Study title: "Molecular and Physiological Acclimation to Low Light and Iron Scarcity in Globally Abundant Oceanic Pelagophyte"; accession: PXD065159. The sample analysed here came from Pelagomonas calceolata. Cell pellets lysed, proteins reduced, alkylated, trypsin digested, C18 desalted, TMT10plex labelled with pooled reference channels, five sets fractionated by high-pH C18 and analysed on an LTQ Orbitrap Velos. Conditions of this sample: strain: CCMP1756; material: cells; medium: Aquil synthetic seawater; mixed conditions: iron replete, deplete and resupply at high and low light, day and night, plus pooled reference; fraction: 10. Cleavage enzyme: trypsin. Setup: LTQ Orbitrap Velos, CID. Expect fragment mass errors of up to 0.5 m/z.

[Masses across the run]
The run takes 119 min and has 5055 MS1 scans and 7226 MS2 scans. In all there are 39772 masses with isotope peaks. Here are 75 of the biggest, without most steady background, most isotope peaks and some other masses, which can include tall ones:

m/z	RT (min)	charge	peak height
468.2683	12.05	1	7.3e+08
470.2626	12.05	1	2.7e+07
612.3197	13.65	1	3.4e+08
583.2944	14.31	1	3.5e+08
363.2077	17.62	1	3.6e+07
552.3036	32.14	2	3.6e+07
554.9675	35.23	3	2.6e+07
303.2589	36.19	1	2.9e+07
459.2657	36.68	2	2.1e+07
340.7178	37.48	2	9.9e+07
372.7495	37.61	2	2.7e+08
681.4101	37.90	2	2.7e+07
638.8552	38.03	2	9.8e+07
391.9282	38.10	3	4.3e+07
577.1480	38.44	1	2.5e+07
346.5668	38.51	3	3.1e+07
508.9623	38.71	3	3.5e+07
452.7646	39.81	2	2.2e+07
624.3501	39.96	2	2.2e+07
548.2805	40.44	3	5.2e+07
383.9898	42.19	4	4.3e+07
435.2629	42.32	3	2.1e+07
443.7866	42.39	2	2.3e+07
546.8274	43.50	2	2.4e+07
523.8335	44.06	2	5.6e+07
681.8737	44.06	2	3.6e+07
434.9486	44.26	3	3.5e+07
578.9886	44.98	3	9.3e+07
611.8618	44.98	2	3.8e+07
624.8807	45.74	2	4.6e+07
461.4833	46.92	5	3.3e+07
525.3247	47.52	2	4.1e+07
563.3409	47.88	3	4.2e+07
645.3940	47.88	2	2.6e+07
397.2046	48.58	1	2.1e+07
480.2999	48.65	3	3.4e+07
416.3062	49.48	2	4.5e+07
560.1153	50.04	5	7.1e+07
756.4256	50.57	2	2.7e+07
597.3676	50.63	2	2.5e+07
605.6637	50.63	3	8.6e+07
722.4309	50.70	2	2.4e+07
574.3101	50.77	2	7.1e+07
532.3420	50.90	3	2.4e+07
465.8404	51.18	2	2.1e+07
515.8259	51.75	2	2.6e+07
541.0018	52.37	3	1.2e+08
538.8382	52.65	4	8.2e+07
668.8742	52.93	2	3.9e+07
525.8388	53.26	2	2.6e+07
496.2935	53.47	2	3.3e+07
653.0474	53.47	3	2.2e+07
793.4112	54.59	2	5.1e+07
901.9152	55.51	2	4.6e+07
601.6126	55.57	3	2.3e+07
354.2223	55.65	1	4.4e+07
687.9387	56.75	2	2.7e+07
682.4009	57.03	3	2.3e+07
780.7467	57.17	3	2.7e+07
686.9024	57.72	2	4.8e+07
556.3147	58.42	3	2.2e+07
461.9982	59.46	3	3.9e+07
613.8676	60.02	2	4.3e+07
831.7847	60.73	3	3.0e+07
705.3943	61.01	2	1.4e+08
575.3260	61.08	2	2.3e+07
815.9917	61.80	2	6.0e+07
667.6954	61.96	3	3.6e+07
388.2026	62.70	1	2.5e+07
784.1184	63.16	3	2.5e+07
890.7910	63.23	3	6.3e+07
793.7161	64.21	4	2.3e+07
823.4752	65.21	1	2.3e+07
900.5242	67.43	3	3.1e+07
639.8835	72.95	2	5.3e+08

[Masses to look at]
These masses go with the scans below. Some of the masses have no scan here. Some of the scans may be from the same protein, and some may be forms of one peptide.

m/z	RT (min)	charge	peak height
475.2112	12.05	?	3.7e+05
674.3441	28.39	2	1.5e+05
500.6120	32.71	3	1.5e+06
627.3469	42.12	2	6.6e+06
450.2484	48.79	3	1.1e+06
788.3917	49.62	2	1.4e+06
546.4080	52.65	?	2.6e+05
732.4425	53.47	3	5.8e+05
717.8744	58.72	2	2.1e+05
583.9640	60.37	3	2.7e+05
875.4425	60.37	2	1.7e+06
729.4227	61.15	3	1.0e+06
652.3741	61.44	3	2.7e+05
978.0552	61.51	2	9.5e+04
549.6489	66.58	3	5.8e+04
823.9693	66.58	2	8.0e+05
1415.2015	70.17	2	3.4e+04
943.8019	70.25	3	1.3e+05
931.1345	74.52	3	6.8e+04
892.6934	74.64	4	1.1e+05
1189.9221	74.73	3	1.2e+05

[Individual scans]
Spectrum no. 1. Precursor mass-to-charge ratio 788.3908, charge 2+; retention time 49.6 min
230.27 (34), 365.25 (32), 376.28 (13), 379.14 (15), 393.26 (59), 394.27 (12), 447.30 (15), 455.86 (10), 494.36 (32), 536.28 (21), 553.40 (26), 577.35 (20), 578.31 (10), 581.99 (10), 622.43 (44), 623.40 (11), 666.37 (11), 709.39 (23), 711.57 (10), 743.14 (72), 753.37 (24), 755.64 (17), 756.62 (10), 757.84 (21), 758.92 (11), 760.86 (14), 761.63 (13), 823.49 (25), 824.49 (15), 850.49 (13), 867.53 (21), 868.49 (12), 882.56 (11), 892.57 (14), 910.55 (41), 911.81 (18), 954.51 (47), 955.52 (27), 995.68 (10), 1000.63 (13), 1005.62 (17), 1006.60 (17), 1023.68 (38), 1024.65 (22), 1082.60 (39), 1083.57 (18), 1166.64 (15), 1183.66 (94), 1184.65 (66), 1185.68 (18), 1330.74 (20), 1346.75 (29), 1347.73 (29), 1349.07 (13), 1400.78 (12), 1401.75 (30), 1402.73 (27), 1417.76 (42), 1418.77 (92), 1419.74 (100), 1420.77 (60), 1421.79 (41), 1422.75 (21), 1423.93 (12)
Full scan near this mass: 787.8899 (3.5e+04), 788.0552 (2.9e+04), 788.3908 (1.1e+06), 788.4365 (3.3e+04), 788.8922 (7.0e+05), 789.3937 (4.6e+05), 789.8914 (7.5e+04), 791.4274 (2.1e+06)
Explained peaks:
| m/z | ion |
|---|---|
| 393.26 | y3 |
| 553.40 | y4 |
| 666.37 | y5 |
| 753.37 | y6 |
| 867.53 | y7 |
| 954.51 | y8 |
| 1082.60 | y9 |
| 1183.66 | y10 |
| 494.36 | b2 |
| 622.43 | b3 |
| 709.39 | b4 |
| 823.49 | b5 |
| 910.55 | b6 |
| 1023.68 | b7 |
| 1330.74 | b9 |
| 1401.75 | b10 |
| 376.28 | y3-NH3 |
| 536.28 | y4-NH3 |
| 850.49 | y7-NH3 |
| 892.57 | b6-H2O |
| 1005.62 | b7-H2O |
| 365.25 | a1 |
| 882.56 | a6 |
| 1166.64 | b8-NH3 or y10-NH3 |
| 394.27 | y3 isotope |
| 623.40 | b3 isotope |
| 824.49 | b5 isotope |
| 868.49 | y7 isotope |
| 955.52 | y8 isotope |
| 1024.65 | b7 isotope |
| 1083.57 | y9 isotope |
| 1184.65 | y10 isotope |
| 1402.73 | b10 isotope |
Leading candidate: [TMT6plex]-YTQSNSIC[Carbamidomethyl]FAR
ID confidence: 0.99
Alternatives: none in contention

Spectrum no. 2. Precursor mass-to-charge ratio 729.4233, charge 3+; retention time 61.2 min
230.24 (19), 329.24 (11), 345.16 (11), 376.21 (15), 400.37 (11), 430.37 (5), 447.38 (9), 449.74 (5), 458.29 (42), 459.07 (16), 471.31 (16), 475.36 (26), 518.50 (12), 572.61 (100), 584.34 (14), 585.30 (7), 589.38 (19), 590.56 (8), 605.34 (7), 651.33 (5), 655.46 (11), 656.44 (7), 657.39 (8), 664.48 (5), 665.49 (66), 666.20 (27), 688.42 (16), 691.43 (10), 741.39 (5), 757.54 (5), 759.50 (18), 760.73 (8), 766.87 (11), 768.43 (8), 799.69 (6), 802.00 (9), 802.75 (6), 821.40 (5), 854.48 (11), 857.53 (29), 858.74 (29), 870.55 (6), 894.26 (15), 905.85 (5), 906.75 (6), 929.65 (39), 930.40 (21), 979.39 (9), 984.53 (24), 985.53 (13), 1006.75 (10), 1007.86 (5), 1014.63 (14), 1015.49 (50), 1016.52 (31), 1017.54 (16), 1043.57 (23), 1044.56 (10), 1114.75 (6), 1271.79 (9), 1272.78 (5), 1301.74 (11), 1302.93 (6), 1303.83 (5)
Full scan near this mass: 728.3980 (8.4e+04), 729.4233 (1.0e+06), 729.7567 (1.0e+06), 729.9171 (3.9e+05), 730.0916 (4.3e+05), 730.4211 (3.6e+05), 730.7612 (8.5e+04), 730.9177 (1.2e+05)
Explained peaks:
| m/z | ion |
|---|---|
| 376.21 | y1 |
| 447.38 | y2 |
| 589.38 | y4 |
| 688.42 | y5 |
| 759.50 | y6 |
| 458.29 | y7++ |
| 572.61 | y9++ |
| 665.49 | y11++ |
| 766.87 | y13++ |
| 802.00 | y14++ |
| 858.74 | y15++ |
| 894.26 | y16++ |
| 929.65 | y17++ |
| 329.24 | b1 |
| 400.37 | b2 |
| 471.31 | b3 |
| 584.34 | b4 |
| 655.46 | b5 |
| 857.53 | b7 |
| 1043.57 | b9 |
| 1271.79 | b11 |
| 799.69 | b14++ |
| 870.55 | b16++ |
| 905.85 | b17++ |
| 430.37 | y2-NH3 |
| 757.54 | y13-H2O++ |
| 585.30 | b4 isotope |
| 590.56 | y4 isotope |
| 1044.56 | b9 isotope |
| 1272.78 | b11 isotope |
Leading candidate: [TMT6plex]-VAALASDADLDRAVAAAK[TMT6plex]
ID confidence: 0.99
Alternatives: none in contention

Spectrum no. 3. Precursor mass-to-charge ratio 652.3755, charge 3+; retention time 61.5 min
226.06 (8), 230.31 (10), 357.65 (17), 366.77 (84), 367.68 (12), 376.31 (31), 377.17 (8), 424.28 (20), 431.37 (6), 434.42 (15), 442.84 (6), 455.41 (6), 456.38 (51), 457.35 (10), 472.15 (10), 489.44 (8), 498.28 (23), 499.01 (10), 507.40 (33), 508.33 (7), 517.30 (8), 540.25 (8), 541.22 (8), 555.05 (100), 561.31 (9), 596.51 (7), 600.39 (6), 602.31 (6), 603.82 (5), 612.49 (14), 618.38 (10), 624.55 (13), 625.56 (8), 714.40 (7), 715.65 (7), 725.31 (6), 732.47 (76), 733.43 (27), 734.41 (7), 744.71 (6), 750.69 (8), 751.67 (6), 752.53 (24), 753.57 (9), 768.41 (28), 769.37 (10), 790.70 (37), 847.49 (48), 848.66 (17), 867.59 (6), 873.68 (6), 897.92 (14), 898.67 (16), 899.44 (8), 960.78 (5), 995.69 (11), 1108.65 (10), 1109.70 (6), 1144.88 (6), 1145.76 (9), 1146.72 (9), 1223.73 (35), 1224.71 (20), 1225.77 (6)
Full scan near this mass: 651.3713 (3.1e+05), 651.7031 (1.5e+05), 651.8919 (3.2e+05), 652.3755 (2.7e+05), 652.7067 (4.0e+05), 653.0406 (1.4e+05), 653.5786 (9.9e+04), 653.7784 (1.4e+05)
Explained peaks:
| m/z | ion |
|---|---|
| 376.31 | y1 |
| 507.40 | y2 |
| 732.47 | y4 |
| 366.77 | y4++ |
| 847.49 | y5 |
| 424.28 | y5++ |
| 602.31 | y8++ |
| 750.69 | y11++ |
| 456.38 | b2 |
| 624.55 | b4 |
| 752.53 | b5 |
| 867.59 | b6 |
| 434.42 | b6++ |
| 995.69 | b7 |
| 498.28 | b7++ |
| 1108.65 | b8 |
| 555.05 | b8++ |
| 1223.73 | b9 |
| 612.49 | b9++ |
| 790.70 | b12++ |
| 618.38 | y3-NH3 |
| 714.40 | y4-H2O |
| 596.51 | a4 |
| 489.44 | b7-H2O++ or y2-H2O |
| 377.17 | y1 isotope |
| 457.35 | b2 isotope |
| 508.33 | y2 isotope |
| 733.43 | y4 isotope |
| 753.57 | b5 isotope |
| 848.66 | y5 isotope |
| 1109.70 | b8 isotope |
| 1224.71 | b9 isotope |
Leading candidate: [TMT6plex]-LLPAQDQLDPQMK[TMT6plex]
ID confidence: 0.90
Alternatives: none in contention

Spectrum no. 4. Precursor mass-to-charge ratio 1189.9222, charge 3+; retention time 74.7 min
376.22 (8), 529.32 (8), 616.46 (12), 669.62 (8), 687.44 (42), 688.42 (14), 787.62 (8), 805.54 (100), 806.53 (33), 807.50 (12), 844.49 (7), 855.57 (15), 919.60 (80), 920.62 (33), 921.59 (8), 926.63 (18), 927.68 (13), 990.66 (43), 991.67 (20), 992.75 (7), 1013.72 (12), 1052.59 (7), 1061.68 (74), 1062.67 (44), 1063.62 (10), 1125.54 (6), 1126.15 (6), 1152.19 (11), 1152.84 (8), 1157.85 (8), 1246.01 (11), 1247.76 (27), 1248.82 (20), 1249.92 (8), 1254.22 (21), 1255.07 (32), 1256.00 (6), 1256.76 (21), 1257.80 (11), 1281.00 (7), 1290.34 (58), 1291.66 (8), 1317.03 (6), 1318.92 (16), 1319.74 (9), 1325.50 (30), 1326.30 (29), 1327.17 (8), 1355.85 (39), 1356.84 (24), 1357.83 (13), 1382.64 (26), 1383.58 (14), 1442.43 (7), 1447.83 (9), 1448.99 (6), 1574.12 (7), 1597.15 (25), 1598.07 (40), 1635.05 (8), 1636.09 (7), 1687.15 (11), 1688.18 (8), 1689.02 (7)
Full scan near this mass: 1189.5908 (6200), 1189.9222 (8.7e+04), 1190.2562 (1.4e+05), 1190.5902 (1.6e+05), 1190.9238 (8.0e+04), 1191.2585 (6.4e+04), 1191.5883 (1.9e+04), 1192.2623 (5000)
Explained peaks:
| m/z | ion |
|---|---|
| 805.54 | y5 |
| 919.60 | y6 |
| 990.66 | y7 |
| 1061.68 | y8 |
| 1247.76 | y9 |
| 1318.92 | y10 |
| 1447.83 | y11 |
| 529.32 | b3 |
| 616.46 | b4 |
| 687.44 | b5 |
| 855.57 | b7 |
| 926.63 | b8 |
| 1013.72 | b9 |
| 1256.76 | b12 |
| 1355.85 | b13 |
| 1125.54 | b21++ |
| 1254.22 | b23++ |
| 1325.50 | b25++ |
| 1382.64 | b26++ |
| 1597.15 | b30++ |
| 1152.19 | b22-H2O++ |
| 688.42 | b5 isotope |
| 806.53 | y5 isotope |
| 920.62 | y6 isotope |
| 927.68 | b8 isotope |
| 991.67 | y7 isotope |
| 1062.67 | y8 isotope |
| 1248.82 | y9 isotope |
| 1257.80 | b12 isotope |
| 1319.74 | y10 isotope |
| 1356.84 | b13 isotope |
| 1448.99 | y11 isotope |
Leading candidate: [TMT6plex]-VAESAPAASGSVVSMLDDGFEAWAANPSNMK[TMT6plex]
ID confidence: 0.99
Alternatives: none in contention

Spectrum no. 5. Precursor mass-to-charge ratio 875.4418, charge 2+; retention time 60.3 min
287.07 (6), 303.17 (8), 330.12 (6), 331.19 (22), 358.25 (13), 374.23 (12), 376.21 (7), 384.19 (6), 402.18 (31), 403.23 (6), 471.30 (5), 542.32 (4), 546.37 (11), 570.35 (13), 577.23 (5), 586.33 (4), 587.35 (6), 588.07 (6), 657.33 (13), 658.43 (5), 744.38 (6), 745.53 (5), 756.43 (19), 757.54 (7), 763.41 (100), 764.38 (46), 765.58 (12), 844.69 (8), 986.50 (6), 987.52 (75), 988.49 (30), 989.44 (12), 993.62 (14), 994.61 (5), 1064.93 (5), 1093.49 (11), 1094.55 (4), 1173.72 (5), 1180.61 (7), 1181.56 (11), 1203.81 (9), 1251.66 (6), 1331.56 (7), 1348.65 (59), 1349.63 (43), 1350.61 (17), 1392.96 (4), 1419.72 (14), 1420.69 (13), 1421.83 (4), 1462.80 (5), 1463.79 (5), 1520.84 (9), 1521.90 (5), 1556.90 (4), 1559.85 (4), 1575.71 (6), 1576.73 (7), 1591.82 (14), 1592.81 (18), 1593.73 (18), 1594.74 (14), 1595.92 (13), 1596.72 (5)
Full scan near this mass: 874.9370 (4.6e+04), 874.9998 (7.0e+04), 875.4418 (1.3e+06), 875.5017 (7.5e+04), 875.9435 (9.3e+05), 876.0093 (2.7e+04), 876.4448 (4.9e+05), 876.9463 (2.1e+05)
Explained peaks:
| m/z | ion |
|---|---|
| 577.23 | y5 |
| 763.41 | y6 |
| 1093.49 | y9 |
| 1180.61 | y10 |
| 1251.66 | y11 |
| 1348.65 | y12 |
| 1419.72 | y13 |
| 331.19 | b1 |
| 402.18 | b2 |
| 570.35 | b4 |
| 657.33 | b5 |
| 744.38 | b6 |
| 987.52 | b8 |
| 1173.72 | b9 |
| 1462.80 | b12 |
| 1575.71 | b13 |
| 384.19 | b2-H2O |
| 303.17 | a1 |
| 374.23 | a2 |
| 471.30 | a3 |
| 542.32 | a4 |
| 403.23 | b2 isotope |
| 658.43 | b5 isotope |
| 764.38 | y6 isotope |
| 1094.55 | y9 isotope |
| 1349.63 | y12 isotope |
| 1420.69 | y13 isotope |
| 1463.79 | b12 isotope |
Leading candidate: [TMT6plex]-TAPASSQDWSAMLR
ID confidence: 0.99
Alternatives: none in contention

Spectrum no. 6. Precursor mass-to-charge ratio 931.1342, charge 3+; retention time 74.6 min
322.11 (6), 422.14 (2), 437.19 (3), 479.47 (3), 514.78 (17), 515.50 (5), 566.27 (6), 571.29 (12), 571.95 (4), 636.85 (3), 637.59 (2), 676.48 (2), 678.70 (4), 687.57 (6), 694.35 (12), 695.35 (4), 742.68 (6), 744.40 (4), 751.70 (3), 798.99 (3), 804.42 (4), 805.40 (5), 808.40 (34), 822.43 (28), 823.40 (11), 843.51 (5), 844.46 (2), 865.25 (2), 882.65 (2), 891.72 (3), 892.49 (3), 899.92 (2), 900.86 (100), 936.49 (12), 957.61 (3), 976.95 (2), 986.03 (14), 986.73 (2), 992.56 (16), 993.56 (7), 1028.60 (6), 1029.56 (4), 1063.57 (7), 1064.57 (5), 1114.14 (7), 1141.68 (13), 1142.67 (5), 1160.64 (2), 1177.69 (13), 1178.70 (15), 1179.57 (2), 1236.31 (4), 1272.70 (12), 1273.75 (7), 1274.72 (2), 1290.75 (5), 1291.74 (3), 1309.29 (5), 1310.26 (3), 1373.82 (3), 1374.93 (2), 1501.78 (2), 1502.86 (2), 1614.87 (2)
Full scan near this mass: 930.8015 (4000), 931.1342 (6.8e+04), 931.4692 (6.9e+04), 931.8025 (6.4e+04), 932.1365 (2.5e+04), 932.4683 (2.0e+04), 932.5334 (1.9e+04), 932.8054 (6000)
Explained peaks:
| m/z | ion |
|---|---|
| 322.11 | y2 |
| 437.19 | y3 |
| 566.27 | y4 |
| 694.35 | y5 |
| 822.43 | y6 |
| 992.56 | y8 |
| 1063.57 | y9 |
| 1177.69 | y10 |
| 1290.75 | y11 |
| 744.40 | b6 |
| 843.51 | b7 |
| 957.61 | b8 |
| 1028.60 | b9 |
| 514.78 | b9++ |
| 1141.68 | b10 |
| 571.29 | b10++ |
| 1272.70 | b11 |
| 1373.82 | b12 |
| 687.57 | b12++ |
| 1501.78 | b13 |
| 1614.87 | b14 |
| 808.40 | b14++ |
| 900.86 | b16++ |
| 1309.29 | b23++ |
| 804.42 | y6-H2O |
| 805.40 | y6-NH3 |
| 1160.64 | y10-NH3 |
| 798.99 | b14-H2O++ |
| 695.35 | y5 isotope |
| 823.40 | y6 isotope |
| 844.46 | b7 isotope |
| 993.56 | y8 isotope |
| 1029.56 | b9 isotope |
| 1064.57 | y9 isotope |
| 1142.67 | b10 isotope |
| 1291.74 | y11 isotope |
| 1374.93 | b12 isotope |
| 1502.86 | b13 isotope |
Leading candidate: [TMT6plex]-AAAADDVNALMTQLNAAVQQEDFR
ID confidence: 0.99
Alternatives: none in contention

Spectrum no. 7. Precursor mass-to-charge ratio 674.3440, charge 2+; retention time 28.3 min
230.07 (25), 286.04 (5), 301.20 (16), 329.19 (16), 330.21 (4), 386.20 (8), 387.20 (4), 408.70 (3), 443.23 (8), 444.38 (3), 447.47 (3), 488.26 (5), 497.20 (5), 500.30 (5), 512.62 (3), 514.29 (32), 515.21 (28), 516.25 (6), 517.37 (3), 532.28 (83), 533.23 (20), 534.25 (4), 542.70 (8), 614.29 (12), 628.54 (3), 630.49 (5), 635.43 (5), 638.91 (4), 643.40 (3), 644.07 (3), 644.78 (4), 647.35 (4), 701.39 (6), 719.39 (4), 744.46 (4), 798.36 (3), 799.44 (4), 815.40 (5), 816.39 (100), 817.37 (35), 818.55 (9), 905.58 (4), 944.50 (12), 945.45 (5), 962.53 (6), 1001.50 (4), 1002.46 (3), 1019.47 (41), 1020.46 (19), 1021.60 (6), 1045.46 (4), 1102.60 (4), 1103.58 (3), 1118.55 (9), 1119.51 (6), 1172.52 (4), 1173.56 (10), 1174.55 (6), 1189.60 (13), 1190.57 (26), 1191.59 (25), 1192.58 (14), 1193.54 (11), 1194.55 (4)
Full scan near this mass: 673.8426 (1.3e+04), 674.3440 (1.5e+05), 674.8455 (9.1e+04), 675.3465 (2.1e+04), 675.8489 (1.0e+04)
Explained peaks:
| m/z | ion |
|---|---|
| 532.28 | y5 |
| 647.35 | y6 |
| 962.53 | y10 |
| 1019.47 | y11 |
| 329.19 | b1 |
| 443.23 | b3 |
| 500.30 | b4 |
| 614.29 | b5 |
| 701.39 | b6 |
| 816.39 | b7 |
| 944.50 | b8 |
| 1045.46 | b9 |
| 1102.60 | b10 |
| 1173.56 | b11 |
| 286.04 | y3-NH3 |
| 514.29 | y5-H2O |
| 1001.50 | y11-H2O |
| 798.36 | b7-H2O |
| 799.44 | b7-NH3 |
| 301.20 | a1 |
| 533.23 | y5 isotope |
| 817.37 | b7 isotope |
| 1020.46 | y11 isotope |
| 1103.58 | b10 isotope |
| 1174.55 | b11 isotope |
Leading candidate: [TMT6plex]-VGGGNSDQTGAR
ID confidence: 0.99
Alternatives: none in contention

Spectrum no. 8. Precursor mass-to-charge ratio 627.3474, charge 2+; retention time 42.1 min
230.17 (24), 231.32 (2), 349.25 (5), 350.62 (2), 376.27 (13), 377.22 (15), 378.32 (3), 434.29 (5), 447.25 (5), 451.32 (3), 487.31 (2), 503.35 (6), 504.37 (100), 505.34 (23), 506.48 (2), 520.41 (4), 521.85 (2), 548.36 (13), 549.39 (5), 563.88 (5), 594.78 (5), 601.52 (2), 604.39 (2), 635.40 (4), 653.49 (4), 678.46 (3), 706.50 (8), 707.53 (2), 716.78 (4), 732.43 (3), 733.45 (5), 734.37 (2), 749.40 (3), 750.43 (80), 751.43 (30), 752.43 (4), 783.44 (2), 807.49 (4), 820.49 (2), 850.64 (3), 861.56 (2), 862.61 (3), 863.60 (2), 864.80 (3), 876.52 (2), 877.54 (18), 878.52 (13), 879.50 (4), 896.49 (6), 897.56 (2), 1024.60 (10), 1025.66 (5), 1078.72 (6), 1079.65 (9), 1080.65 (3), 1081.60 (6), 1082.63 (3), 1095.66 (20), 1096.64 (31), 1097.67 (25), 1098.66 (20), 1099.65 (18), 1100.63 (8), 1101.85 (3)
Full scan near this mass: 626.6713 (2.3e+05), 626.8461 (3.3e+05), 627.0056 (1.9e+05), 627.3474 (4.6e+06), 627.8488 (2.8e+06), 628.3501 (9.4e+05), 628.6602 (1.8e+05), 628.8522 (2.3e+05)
Explained peaks:
| m/z | ion |
|---|---|
| 376.27 | y1 |
| 447.25 | y2 |
| 504.37 | y3 |
| 706.50 | y5 |
| 820.49 | y6 |
| 877.54 | y7 |
| 377.22 | b1 |
| 434.29 | b2 |
| 548.36 | b3 |
| 635.40 | b4 |
| 750.43 | b5 |
| 807.49 | b6 |
| 487.31 | y3-NH3 |
| 732.43 | b5-H2O |
| 733.45 | b5-NH3 |
| 349.25 | a1 |
| 520.41 | a3 |
| 378.32 | b1 isotope |
| 505.34 | y3 isotope |
| 549.39 | b3 isotope |
| 707.53 | y5 isotope |
| 734.37 | b5-NH3 isotope |
| 751.43 | b5 isotope |
Leading candidate: [TMT6plex]-FGNSDGAK[TMT6plex]
ID confidence: 0.99
Alternatives: none in contention

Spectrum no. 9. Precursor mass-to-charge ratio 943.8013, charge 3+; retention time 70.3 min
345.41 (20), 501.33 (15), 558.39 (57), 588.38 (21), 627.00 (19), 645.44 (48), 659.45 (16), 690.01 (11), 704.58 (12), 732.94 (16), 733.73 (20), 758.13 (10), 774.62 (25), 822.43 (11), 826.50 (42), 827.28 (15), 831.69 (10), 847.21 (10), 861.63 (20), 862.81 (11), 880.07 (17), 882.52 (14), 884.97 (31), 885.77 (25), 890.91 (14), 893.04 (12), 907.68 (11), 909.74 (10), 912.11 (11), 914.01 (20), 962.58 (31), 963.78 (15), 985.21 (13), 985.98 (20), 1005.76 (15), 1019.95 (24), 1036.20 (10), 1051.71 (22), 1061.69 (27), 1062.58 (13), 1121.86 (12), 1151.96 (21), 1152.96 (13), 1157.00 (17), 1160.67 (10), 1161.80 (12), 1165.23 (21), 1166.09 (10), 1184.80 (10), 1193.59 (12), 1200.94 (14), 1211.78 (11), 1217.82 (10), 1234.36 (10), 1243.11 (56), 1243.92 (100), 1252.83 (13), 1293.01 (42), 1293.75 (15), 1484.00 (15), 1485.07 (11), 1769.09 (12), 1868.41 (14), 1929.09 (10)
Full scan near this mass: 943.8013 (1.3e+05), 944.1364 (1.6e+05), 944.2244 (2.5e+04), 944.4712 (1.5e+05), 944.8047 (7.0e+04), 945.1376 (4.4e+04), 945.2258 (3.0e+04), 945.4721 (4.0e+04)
Explained peaks:
| m/z | ion |
|---|---|
| 345.41 | y3 |
| 501.33 | y5 |
| 588.38 | y6 |
| 645.44 | y7 |
| 774.62 | y8 |
| 861.63 | y9 |
| 962.58 | y10 |
| 1061.69 | y11 |
| 1160.67 | y12 |
| 1243.92 | y24++ |
| 558.39 | b4 |
| 1252.83 | b10 |
| 1484.00 | b13 |
| 1769.09 | b15 |
| 884.97 | b15++ |
| 985.21 | b17++ |
| 1121.86 | b20++ |
| 1165.23 | b21++ |
| 1193.59 | b22++ |
| 1243.11 | b23++ |
| 1293.01 | b24++ |
| 733.73 | b13-H2O++ |
| 826.50 | b14-H2O++ |
| 1184.80 | b22-H2O++ |
| 1234.36 | b23-H2O++ |
| 862.81 | y9 isotope |
| 1062.58 | y11 isotope |
| 1485.07 | b13 isotope |
Leading candidate: [TMT6plex]-GGDVPSFDFTSGSWVVTSEGSGVVAR
ID confidence: 0.99
Alternatives: none in contention

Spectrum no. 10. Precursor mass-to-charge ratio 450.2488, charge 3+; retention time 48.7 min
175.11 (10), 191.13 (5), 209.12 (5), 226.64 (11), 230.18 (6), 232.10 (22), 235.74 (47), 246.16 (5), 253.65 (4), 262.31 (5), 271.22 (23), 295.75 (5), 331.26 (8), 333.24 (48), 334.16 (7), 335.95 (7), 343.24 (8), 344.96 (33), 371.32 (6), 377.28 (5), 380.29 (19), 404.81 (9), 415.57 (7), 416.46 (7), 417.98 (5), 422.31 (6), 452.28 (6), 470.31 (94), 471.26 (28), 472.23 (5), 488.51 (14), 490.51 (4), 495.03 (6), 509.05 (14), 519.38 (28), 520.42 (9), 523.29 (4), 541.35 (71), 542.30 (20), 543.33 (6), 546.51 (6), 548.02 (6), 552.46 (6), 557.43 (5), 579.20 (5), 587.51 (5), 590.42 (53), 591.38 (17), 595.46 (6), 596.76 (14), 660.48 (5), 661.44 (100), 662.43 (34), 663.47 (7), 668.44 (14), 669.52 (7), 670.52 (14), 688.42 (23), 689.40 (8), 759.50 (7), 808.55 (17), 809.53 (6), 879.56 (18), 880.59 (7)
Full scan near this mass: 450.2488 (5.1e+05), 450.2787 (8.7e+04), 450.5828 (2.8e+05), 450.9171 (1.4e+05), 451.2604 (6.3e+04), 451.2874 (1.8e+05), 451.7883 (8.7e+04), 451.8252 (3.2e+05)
Explained peaks:
| m/z | ion |
|---|---|
| 175.11 | y1 |
| 246.16 | y2 |
| 333.24 | y3 |
| 470.31 | y4 |
| 235.74 | y4++ |
| 541.35 | y5 |
| 271.22 | y5++ |
| 688.42 | y6 |
| 344.96 | y6++ |
| 759.50 | y7 |
| 380.29 | y7++ |
| 377.28 | b1 |
| 519.38 | b3 |
| 590.42 | b4 |
| 661.44 | b5 |
| 331.26 | b5++ |
| 808.55 | b6 |
| 404.81 | b6++ |
| 879.56 | b7 |
| 509.05 | b8++ |
| 552.46 | b9++ |
| 452.28 | y4-H2O |
| 523.29 | y5-H2O |
| 471.26 | y4 isotope |
| 520.42 | b3 isotope |
| 542.30 | y5 isotope |
| 591.38 | b4 isotope |
| 662.43 | b5 isotope |
| 689.40 | y6 isotope |
| 809.53 | b6 isotope |
| 880.59 | b7 isotope |
Leading candidate: [TMT6plex]-FAAAAFAHSAR
ID confidence: 0.99
Alternatives: none in contention

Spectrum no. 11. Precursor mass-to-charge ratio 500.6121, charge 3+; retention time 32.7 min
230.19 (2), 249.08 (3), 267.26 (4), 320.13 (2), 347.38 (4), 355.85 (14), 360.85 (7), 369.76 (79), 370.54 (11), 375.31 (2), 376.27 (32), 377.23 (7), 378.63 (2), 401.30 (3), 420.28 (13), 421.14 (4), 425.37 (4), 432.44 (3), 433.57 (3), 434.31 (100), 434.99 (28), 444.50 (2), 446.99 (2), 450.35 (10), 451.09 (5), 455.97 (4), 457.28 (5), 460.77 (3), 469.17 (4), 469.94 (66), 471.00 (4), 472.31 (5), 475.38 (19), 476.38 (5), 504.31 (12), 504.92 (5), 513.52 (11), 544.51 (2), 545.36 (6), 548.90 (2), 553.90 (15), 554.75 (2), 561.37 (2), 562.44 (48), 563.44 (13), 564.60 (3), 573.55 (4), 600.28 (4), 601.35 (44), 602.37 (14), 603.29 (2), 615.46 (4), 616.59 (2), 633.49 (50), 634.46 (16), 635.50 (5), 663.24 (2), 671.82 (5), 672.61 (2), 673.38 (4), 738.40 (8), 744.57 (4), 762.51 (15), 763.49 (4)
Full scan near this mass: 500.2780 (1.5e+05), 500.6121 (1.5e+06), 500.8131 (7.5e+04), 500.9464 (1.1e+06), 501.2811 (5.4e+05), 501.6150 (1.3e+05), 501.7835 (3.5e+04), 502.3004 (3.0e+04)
Explained peaks:
| m/z | ion |
|---|---|
| 376.27 | y1 |
| 475.38 | y2 |
| 562.44 | y3 |
| 633.49 | y4 |
| 762.51 | y5 |
| 450.35 | y6++ |
| 401.30 | b2 |
| 472.31 | b3 |
| 601.35 | b4 |
| 738.40 | b5 |
| 369.76 | b5++ |
| 434.31 | b6++ |
| 469.94 | b7++ |
| 513.52 | b8++ |
| 545.36 | y3-NH3 |
| 615.46 | y4-H2O |
| 504.31 | b8-H2O++ |
| 553.90 | b9-H2O++ |
| 377.23 | y1 isotope |
| 476.38 | y2 isotope |
| 563.44 | y3 isotope |
| 602.37 | b4 isotope |
| 616.59 | y4-H2O isotope |
| 634.46 | y4 isotope |
| 763.49 | y5 isotope |
Leading candidate: [TMT6plex]-GNAEHEASVK[TMT6plex]
ID confidence: 0.99
Alternatives: none in contention

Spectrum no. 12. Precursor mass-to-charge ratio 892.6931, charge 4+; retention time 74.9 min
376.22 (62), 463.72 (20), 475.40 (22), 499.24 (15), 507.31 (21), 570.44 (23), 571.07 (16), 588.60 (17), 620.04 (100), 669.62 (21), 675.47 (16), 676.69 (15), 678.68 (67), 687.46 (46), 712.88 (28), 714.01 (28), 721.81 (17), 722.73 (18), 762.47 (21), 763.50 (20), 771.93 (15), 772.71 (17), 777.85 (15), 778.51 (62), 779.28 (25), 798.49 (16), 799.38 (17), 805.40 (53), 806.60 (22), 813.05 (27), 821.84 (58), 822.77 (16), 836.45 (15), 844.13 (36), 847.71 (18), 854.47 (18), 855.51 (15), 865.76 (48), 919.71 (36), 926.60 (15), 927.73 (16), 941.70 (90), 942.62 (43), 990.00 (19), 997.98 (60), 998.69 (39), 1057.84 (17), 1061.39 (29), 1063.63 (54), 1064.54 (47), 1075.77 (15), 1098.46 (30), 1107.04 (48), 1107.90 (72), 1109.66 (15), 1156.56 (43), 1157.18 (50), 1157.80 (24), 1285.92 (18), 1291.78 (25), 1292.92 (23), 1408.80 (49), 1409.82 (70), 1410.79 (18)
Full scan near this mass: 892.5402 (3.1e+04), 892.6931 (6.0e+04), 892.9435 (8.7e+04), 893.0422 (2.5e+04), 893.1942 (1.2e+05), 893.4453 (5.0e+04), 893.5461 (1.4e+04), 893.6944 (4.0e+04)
Same neutral mass as scan 4, in a different charge state and at about the same time. Shared peaks include that scan's b5, b8, y5 and y6.
Explained peaks:
| m/z | ion |
|---|---|
| 376.22 | y1 |
| 507.31 | y2 |
| 805.40 | y5 |
| 919.71 | y6 |
| 941.70 | y15++ |
| 997.98 | y16++ |
| 1063.63 | y17++ |
| 1107.04 | y18++ |
| 1156.56 | y19++ |
| 687.46 | b5 |
| 926.60 | b8 |
| 844.13 | b16++ |
| 778.51 | b15-H2O++ |
| 1061.39 | y8 or b20++ |
Leading candidate: [TMT6plex]-VAESAPAASGSVVSMLDDGFEAWAANPSNMK[TMT6plex]
ID confidence: 0.90
Alternatives: none in contention

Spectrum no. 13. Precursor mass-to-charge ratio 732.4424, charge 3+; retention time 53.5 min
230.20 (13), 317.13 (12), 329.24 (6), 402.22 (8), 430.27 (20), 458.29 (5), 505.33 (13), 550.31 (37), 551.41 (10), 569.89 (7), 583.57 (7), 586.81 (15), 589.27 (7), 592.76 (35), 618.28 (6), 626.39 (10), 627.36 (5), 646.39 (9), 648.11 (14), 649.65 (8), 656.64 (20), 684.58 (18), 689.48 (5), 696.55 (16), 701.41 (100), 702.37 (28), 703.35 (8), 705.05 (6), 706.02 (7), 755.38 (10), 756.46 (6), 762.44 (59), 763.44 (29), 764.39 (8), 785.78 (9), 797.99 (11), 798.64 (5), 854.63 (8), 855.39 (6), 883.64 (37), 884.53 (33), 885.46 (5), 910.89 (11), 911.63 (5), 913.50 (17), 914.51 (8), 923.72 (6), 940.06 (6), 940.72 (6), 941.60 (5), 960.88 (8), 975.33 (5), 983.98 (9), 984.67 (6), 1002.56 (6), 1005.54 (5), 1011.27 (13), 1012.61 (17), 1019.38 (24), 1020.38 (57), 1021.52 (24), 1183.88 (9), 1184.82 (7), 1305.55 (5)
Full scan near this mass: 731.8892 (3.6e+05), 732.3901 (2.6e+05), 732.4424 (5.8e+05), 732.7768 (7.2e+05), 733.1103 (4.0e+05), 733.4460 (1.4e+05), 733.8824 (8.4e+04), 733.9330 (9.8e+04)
Explained peaks:
| m/z | ion |
|---|---|
| 1183.88 | y8 |
| 592.76 | y8++ |
| 656.64 | y9++ |
| 785.78 | y11++ |
| 883.64 | y13++ |
| 940.06 | y14++ |
| 317.13 | b1 |
| 430.27 | b2 |
| 626.39 | b4 |
| 755.38 | b5 |
| 1012.61 | b7 |
| 797.99 | b10++ |
| 854.63 | b11++ |
| 910.89 | b12++ |
| 960.88 | b13++ |
| 1011.27 | b14++ |
| 402.22 | a2 |
| 627.36 | b4 isotope |
| 756.46 | b5 isotope |
| 1184.82 | y8 isotope |
Leading candidate: [TMT6plex]-SLPVEEQPK[TMT6plex]QIIVTR
ID confidence: 0.99
Alternatives: none in contention

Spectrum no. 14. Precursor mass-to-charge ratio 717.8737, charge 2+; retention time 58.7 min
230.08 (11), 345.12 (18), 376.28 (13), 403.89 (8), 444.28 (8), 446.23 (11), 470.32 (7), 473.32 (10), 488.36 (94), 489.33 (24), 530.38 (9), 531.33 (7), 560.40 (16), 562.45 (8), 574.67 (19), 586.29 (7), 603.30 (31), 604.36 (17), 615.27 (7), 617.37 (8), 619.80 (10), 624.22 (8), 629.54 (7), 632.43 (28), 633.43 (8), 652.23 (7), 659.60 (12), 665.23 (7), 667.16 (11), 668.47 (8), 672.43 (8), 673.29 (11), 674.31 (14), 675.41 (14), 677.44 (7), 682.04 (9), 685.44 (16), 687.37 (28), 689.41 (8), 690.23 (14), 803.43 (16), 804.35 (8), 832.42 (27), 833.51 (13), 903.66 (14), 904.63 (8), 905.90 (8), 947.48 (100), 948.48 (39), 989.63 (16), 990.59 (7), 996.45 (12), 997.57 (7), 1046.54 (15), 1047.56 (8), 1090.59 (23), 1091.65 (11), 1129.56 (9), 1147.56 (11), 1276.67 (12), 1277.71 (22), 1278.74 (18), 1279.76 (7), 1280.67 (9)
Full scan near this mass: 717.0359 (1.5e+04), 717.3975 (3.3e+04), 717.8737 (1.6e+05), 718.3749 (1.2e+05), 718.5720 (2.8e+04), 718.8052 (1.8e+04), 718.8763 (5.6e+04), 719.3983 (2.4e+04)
Explained peaks:
| m/z | ion |
|---|---|
| 488.36 | y4 |
| 603.30 | y5 |
| 803.43 | y7 |
| 989.63 | y8 |
| 1090.59 | y9 |
| 345.12 | b1 |
| 446.23 | b2 |
| 632.43 | b3 |
| 832.42 | b5 |
| 947.48 | b6 |
| 1046.54 | b7 |
| 1147.56 | b8 |
| 470.32 | y4-H2O |
| 586.29 | y5-NH3 |
| 685.44 | b4-H2O |
| 1129.56 | b8-H2O |
| 489.33 | y4 isotope |
| 633.43 | b3 isotope |
| 804.35 | y7 isotope |
| 833.51 | b5 isotope |
| 948.48 | b6 isotope |
| 990.59 | y8 isotope |
| 1047.56 | b7 isotope |
| 1091.65 | y9 isotope |
Leading candidate: [TMT6plex]-DTWAEDVTLR
ID confidence: 0.99
Alternatives: none in contention

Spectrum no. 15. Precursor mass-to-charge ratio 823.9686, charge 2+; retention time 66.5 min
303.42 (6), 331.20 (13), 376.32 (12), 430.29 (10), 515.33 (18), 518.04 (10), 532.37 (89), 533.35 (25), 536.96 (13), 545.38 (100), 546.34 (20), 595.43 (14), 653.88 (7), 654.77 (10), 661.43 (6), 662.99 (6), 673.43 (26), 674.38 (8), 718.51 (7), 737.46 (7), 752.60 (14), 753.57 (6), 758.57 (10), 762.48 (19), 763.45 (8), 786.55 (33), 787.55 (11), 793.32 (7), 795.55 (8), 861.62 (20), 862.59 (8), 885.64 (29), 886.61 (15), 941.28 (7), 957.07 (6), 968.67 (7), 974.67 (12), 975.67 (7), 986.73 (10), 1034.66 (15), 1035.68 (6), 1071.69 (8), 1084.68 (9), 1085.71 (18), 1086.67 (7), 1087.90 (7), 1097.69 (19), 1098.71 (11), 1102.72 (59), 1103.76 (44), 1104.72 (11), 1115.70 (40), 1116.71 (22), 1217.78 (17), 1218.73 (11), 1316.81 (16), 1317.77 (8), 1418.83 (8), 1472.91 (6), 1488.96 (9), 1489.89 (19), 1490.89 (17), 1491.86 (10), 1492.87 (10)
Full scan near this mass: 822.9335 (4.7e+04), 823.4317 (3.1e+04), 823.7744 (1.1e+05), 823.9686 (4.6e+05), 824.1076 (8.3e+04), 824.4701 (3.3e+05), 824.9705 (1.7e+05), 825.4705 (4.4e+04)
Explained peaks:
| m/z | ion |
|---|---|
| 532.37 | y4 |
| 661.43 | y5 |
| 762.48 | y6 |
| 861.62 | y7 |
| 974.67 | y8 |
| 1102.72 | y9 |
| 1217.78 | y10 |
| 1316.81 | y11 |
| 331.20 | b1 |
| 430.29 | b2 |
| 545.38 | b3 |
| 673.43 | b4 |
| 786.55 | b5 |
| 885.64 | b6 |
| 986.73 | b7 |
| 1115.70 | b8 |
| 1472.91 | b11 |
| 515.33 | y4-NH3 |
| 1084.68 | y9-H2O |
| 1085.71 | y9-NH3 |
| 968.67 | b7-H2O |
| 1097.69 | b8-H2O |
| 303.42 | a1 |
| 758.57 | a5 |
| 533.35 | y4 isotope |
| 546.34 | b3 isotope |
| 674.38 | b4 isotope |
| 763.45 | y6 isotope |
| 787.55 | b5 isotope |
| 862.59 | y7 isotope |
| 886.61 | b6 isotope |
| 975.67 | y8 isotope |
| 1086.67 | y9-NH3 isotope |
| 1103.76 | y9 isotope |
| 1116.71 | b8 isotope |
| 1218.73 | y10 isotope |
| 1317.77 | y11 isotope |
Leading candidate: [TMT6plex]-TVDQLVTEPFLR
ID confidence: 0.99
Alternatives: none in contention

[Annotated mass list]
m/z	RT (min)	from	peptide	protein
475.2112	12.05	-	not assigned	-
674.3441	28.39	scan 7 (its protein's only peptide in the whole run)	[TMT6plex]-VGGGNSDQTGAR	RAP domain-containing protein (A0A8J2X5R5) (rests on one peptide)
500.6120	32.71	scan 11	[TMT6plex]-GNAEHEASVK[TMT6plex]	MGS-like domain-containing protein (A0A7S4E539)
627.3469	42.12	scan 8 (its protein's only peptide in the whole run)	[TMT6plex]-FGNSDGAK[TMT6plex]	RanBD1 domain-containing protein (A0A8J2T1Z3) (rests on one peptide)
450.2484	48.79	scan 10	[TMT6plex]-FAAAAFAHSAR	MGS-like domain-containing protein (A0A7S4E539)
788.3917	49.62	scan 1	[TMT6plex]-YTQSNSIC[Carbamidomethyl]FAR	MGS-like domain-containing protein (A0A7S4E539)
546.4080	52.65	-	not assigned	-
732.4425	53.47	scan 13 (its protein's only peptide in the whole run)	[TMT6plex]-SLPVEEQPK[TMT6plex]QIIVTR	MPN domain-containing protein (A0A7S3ZNT2) (rests on one peptide)
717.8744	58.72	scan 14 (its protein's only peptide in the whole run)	[TMT6plex]-DTWAEDVTLR	Uncharacterized protein (A0A7S3ZV19) (rests on one peptide)
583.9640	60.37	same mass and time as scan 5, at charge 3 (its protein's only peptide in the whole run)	[TMT6plex]-TAPASSQDWSAMLR	Calmodulin (A0A7S3ZMI0) (rests on one peptide)
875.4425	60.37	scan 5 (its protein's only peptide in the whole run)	[TMT6plex]-TAPASSQDWSAMLR	Calmodulin (A0A7S3ZMI0) (rests on one peptide)
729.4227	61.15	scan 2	[TMT6plex]-VAALASDADLDRAVAAAK[TMT6plex]	ATP-dependent RNA helicase (A0A8J2WZ40)
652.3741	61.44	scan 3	[TMT6plex]-LLPAQDQLDPQMK[TMT6plex]	Amine oxidase domain-containing protein (A0A7S3ZJ05)
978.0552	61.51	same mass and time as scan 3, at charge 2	[TMT6plex]-LLPAQDQLDPQMK[TMT6plex]	Amine oxidase domain-containing protein (A0A7S3ZJ05)
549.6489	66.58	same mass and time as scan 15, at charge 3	[TMT6plex]-TVDQLVTEPFLR	Amine oxidase domain-containing protein (A0A7S3ZJ05)
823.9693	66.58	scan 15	[TMT6plex]-TVDQLVTEPFLR	Amine oxidase domain-containing protein (A0A7S3ZJ05)
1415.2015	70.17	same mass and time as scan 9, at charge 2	[TMT6plex]-GGDVPSFDFTSGSWVVTSEGSGVVAR	UTP-monosaccharide-1-phosphate uridylyltransferase (A0A7S3ZRW1)
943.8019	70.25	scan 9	[TMT6plex]-GGDVPSFDFTSGSWVVTSEGSGVVAR	UTP-monosaccharide-1-phosphate uridylyltransferase (A0A7S3ZRW1)
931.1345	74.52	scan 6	[TMT6plex]-AAAADDVNALMTQLNAAVQQEDFR	ATP-dependent RNA helicase (A0A8J2WZ40)
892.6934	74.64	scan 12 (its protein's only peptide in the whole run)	[TMT6plex]-VAESAPAASGSVVSMLDDGFEAWAANPSNMK[TMT6plex]	Uncharacterized protein (A0A8J2X329) (rests on one peptide)
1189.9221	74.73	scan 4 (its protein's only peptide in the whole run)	[TMT6plex]-VAESAPAASGSVVSMLDDGFEAWAANPSNMK[TMT6plex]	Uncharacterized protein (A0A8J2X329) (rests on one peptide)

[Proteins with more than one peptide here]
- Scans 1, 10 and 11: 3 peptides of MGS-like domain-containing protein (PCAL00307_LOCUS6265, A0A7S4E539). These scans cover residues 136-145, 227-237 and 492-502 of its 661 residues.
- Scans 2 and 6: 2 peptides of ATP-dependent RNA helicase (PECAL_4P05340, A0A8J2WZ40). These scans cover residues 32-55 and 246-263 of its 608 residues.
- Scans 3 and 15: 2 peptides of Amine oxidase domain-containing protein (PCAL00307_LOCUS116, A0A7S3ZJ05). These scans cover residues 274-285 and 391-403 of its 700 residues.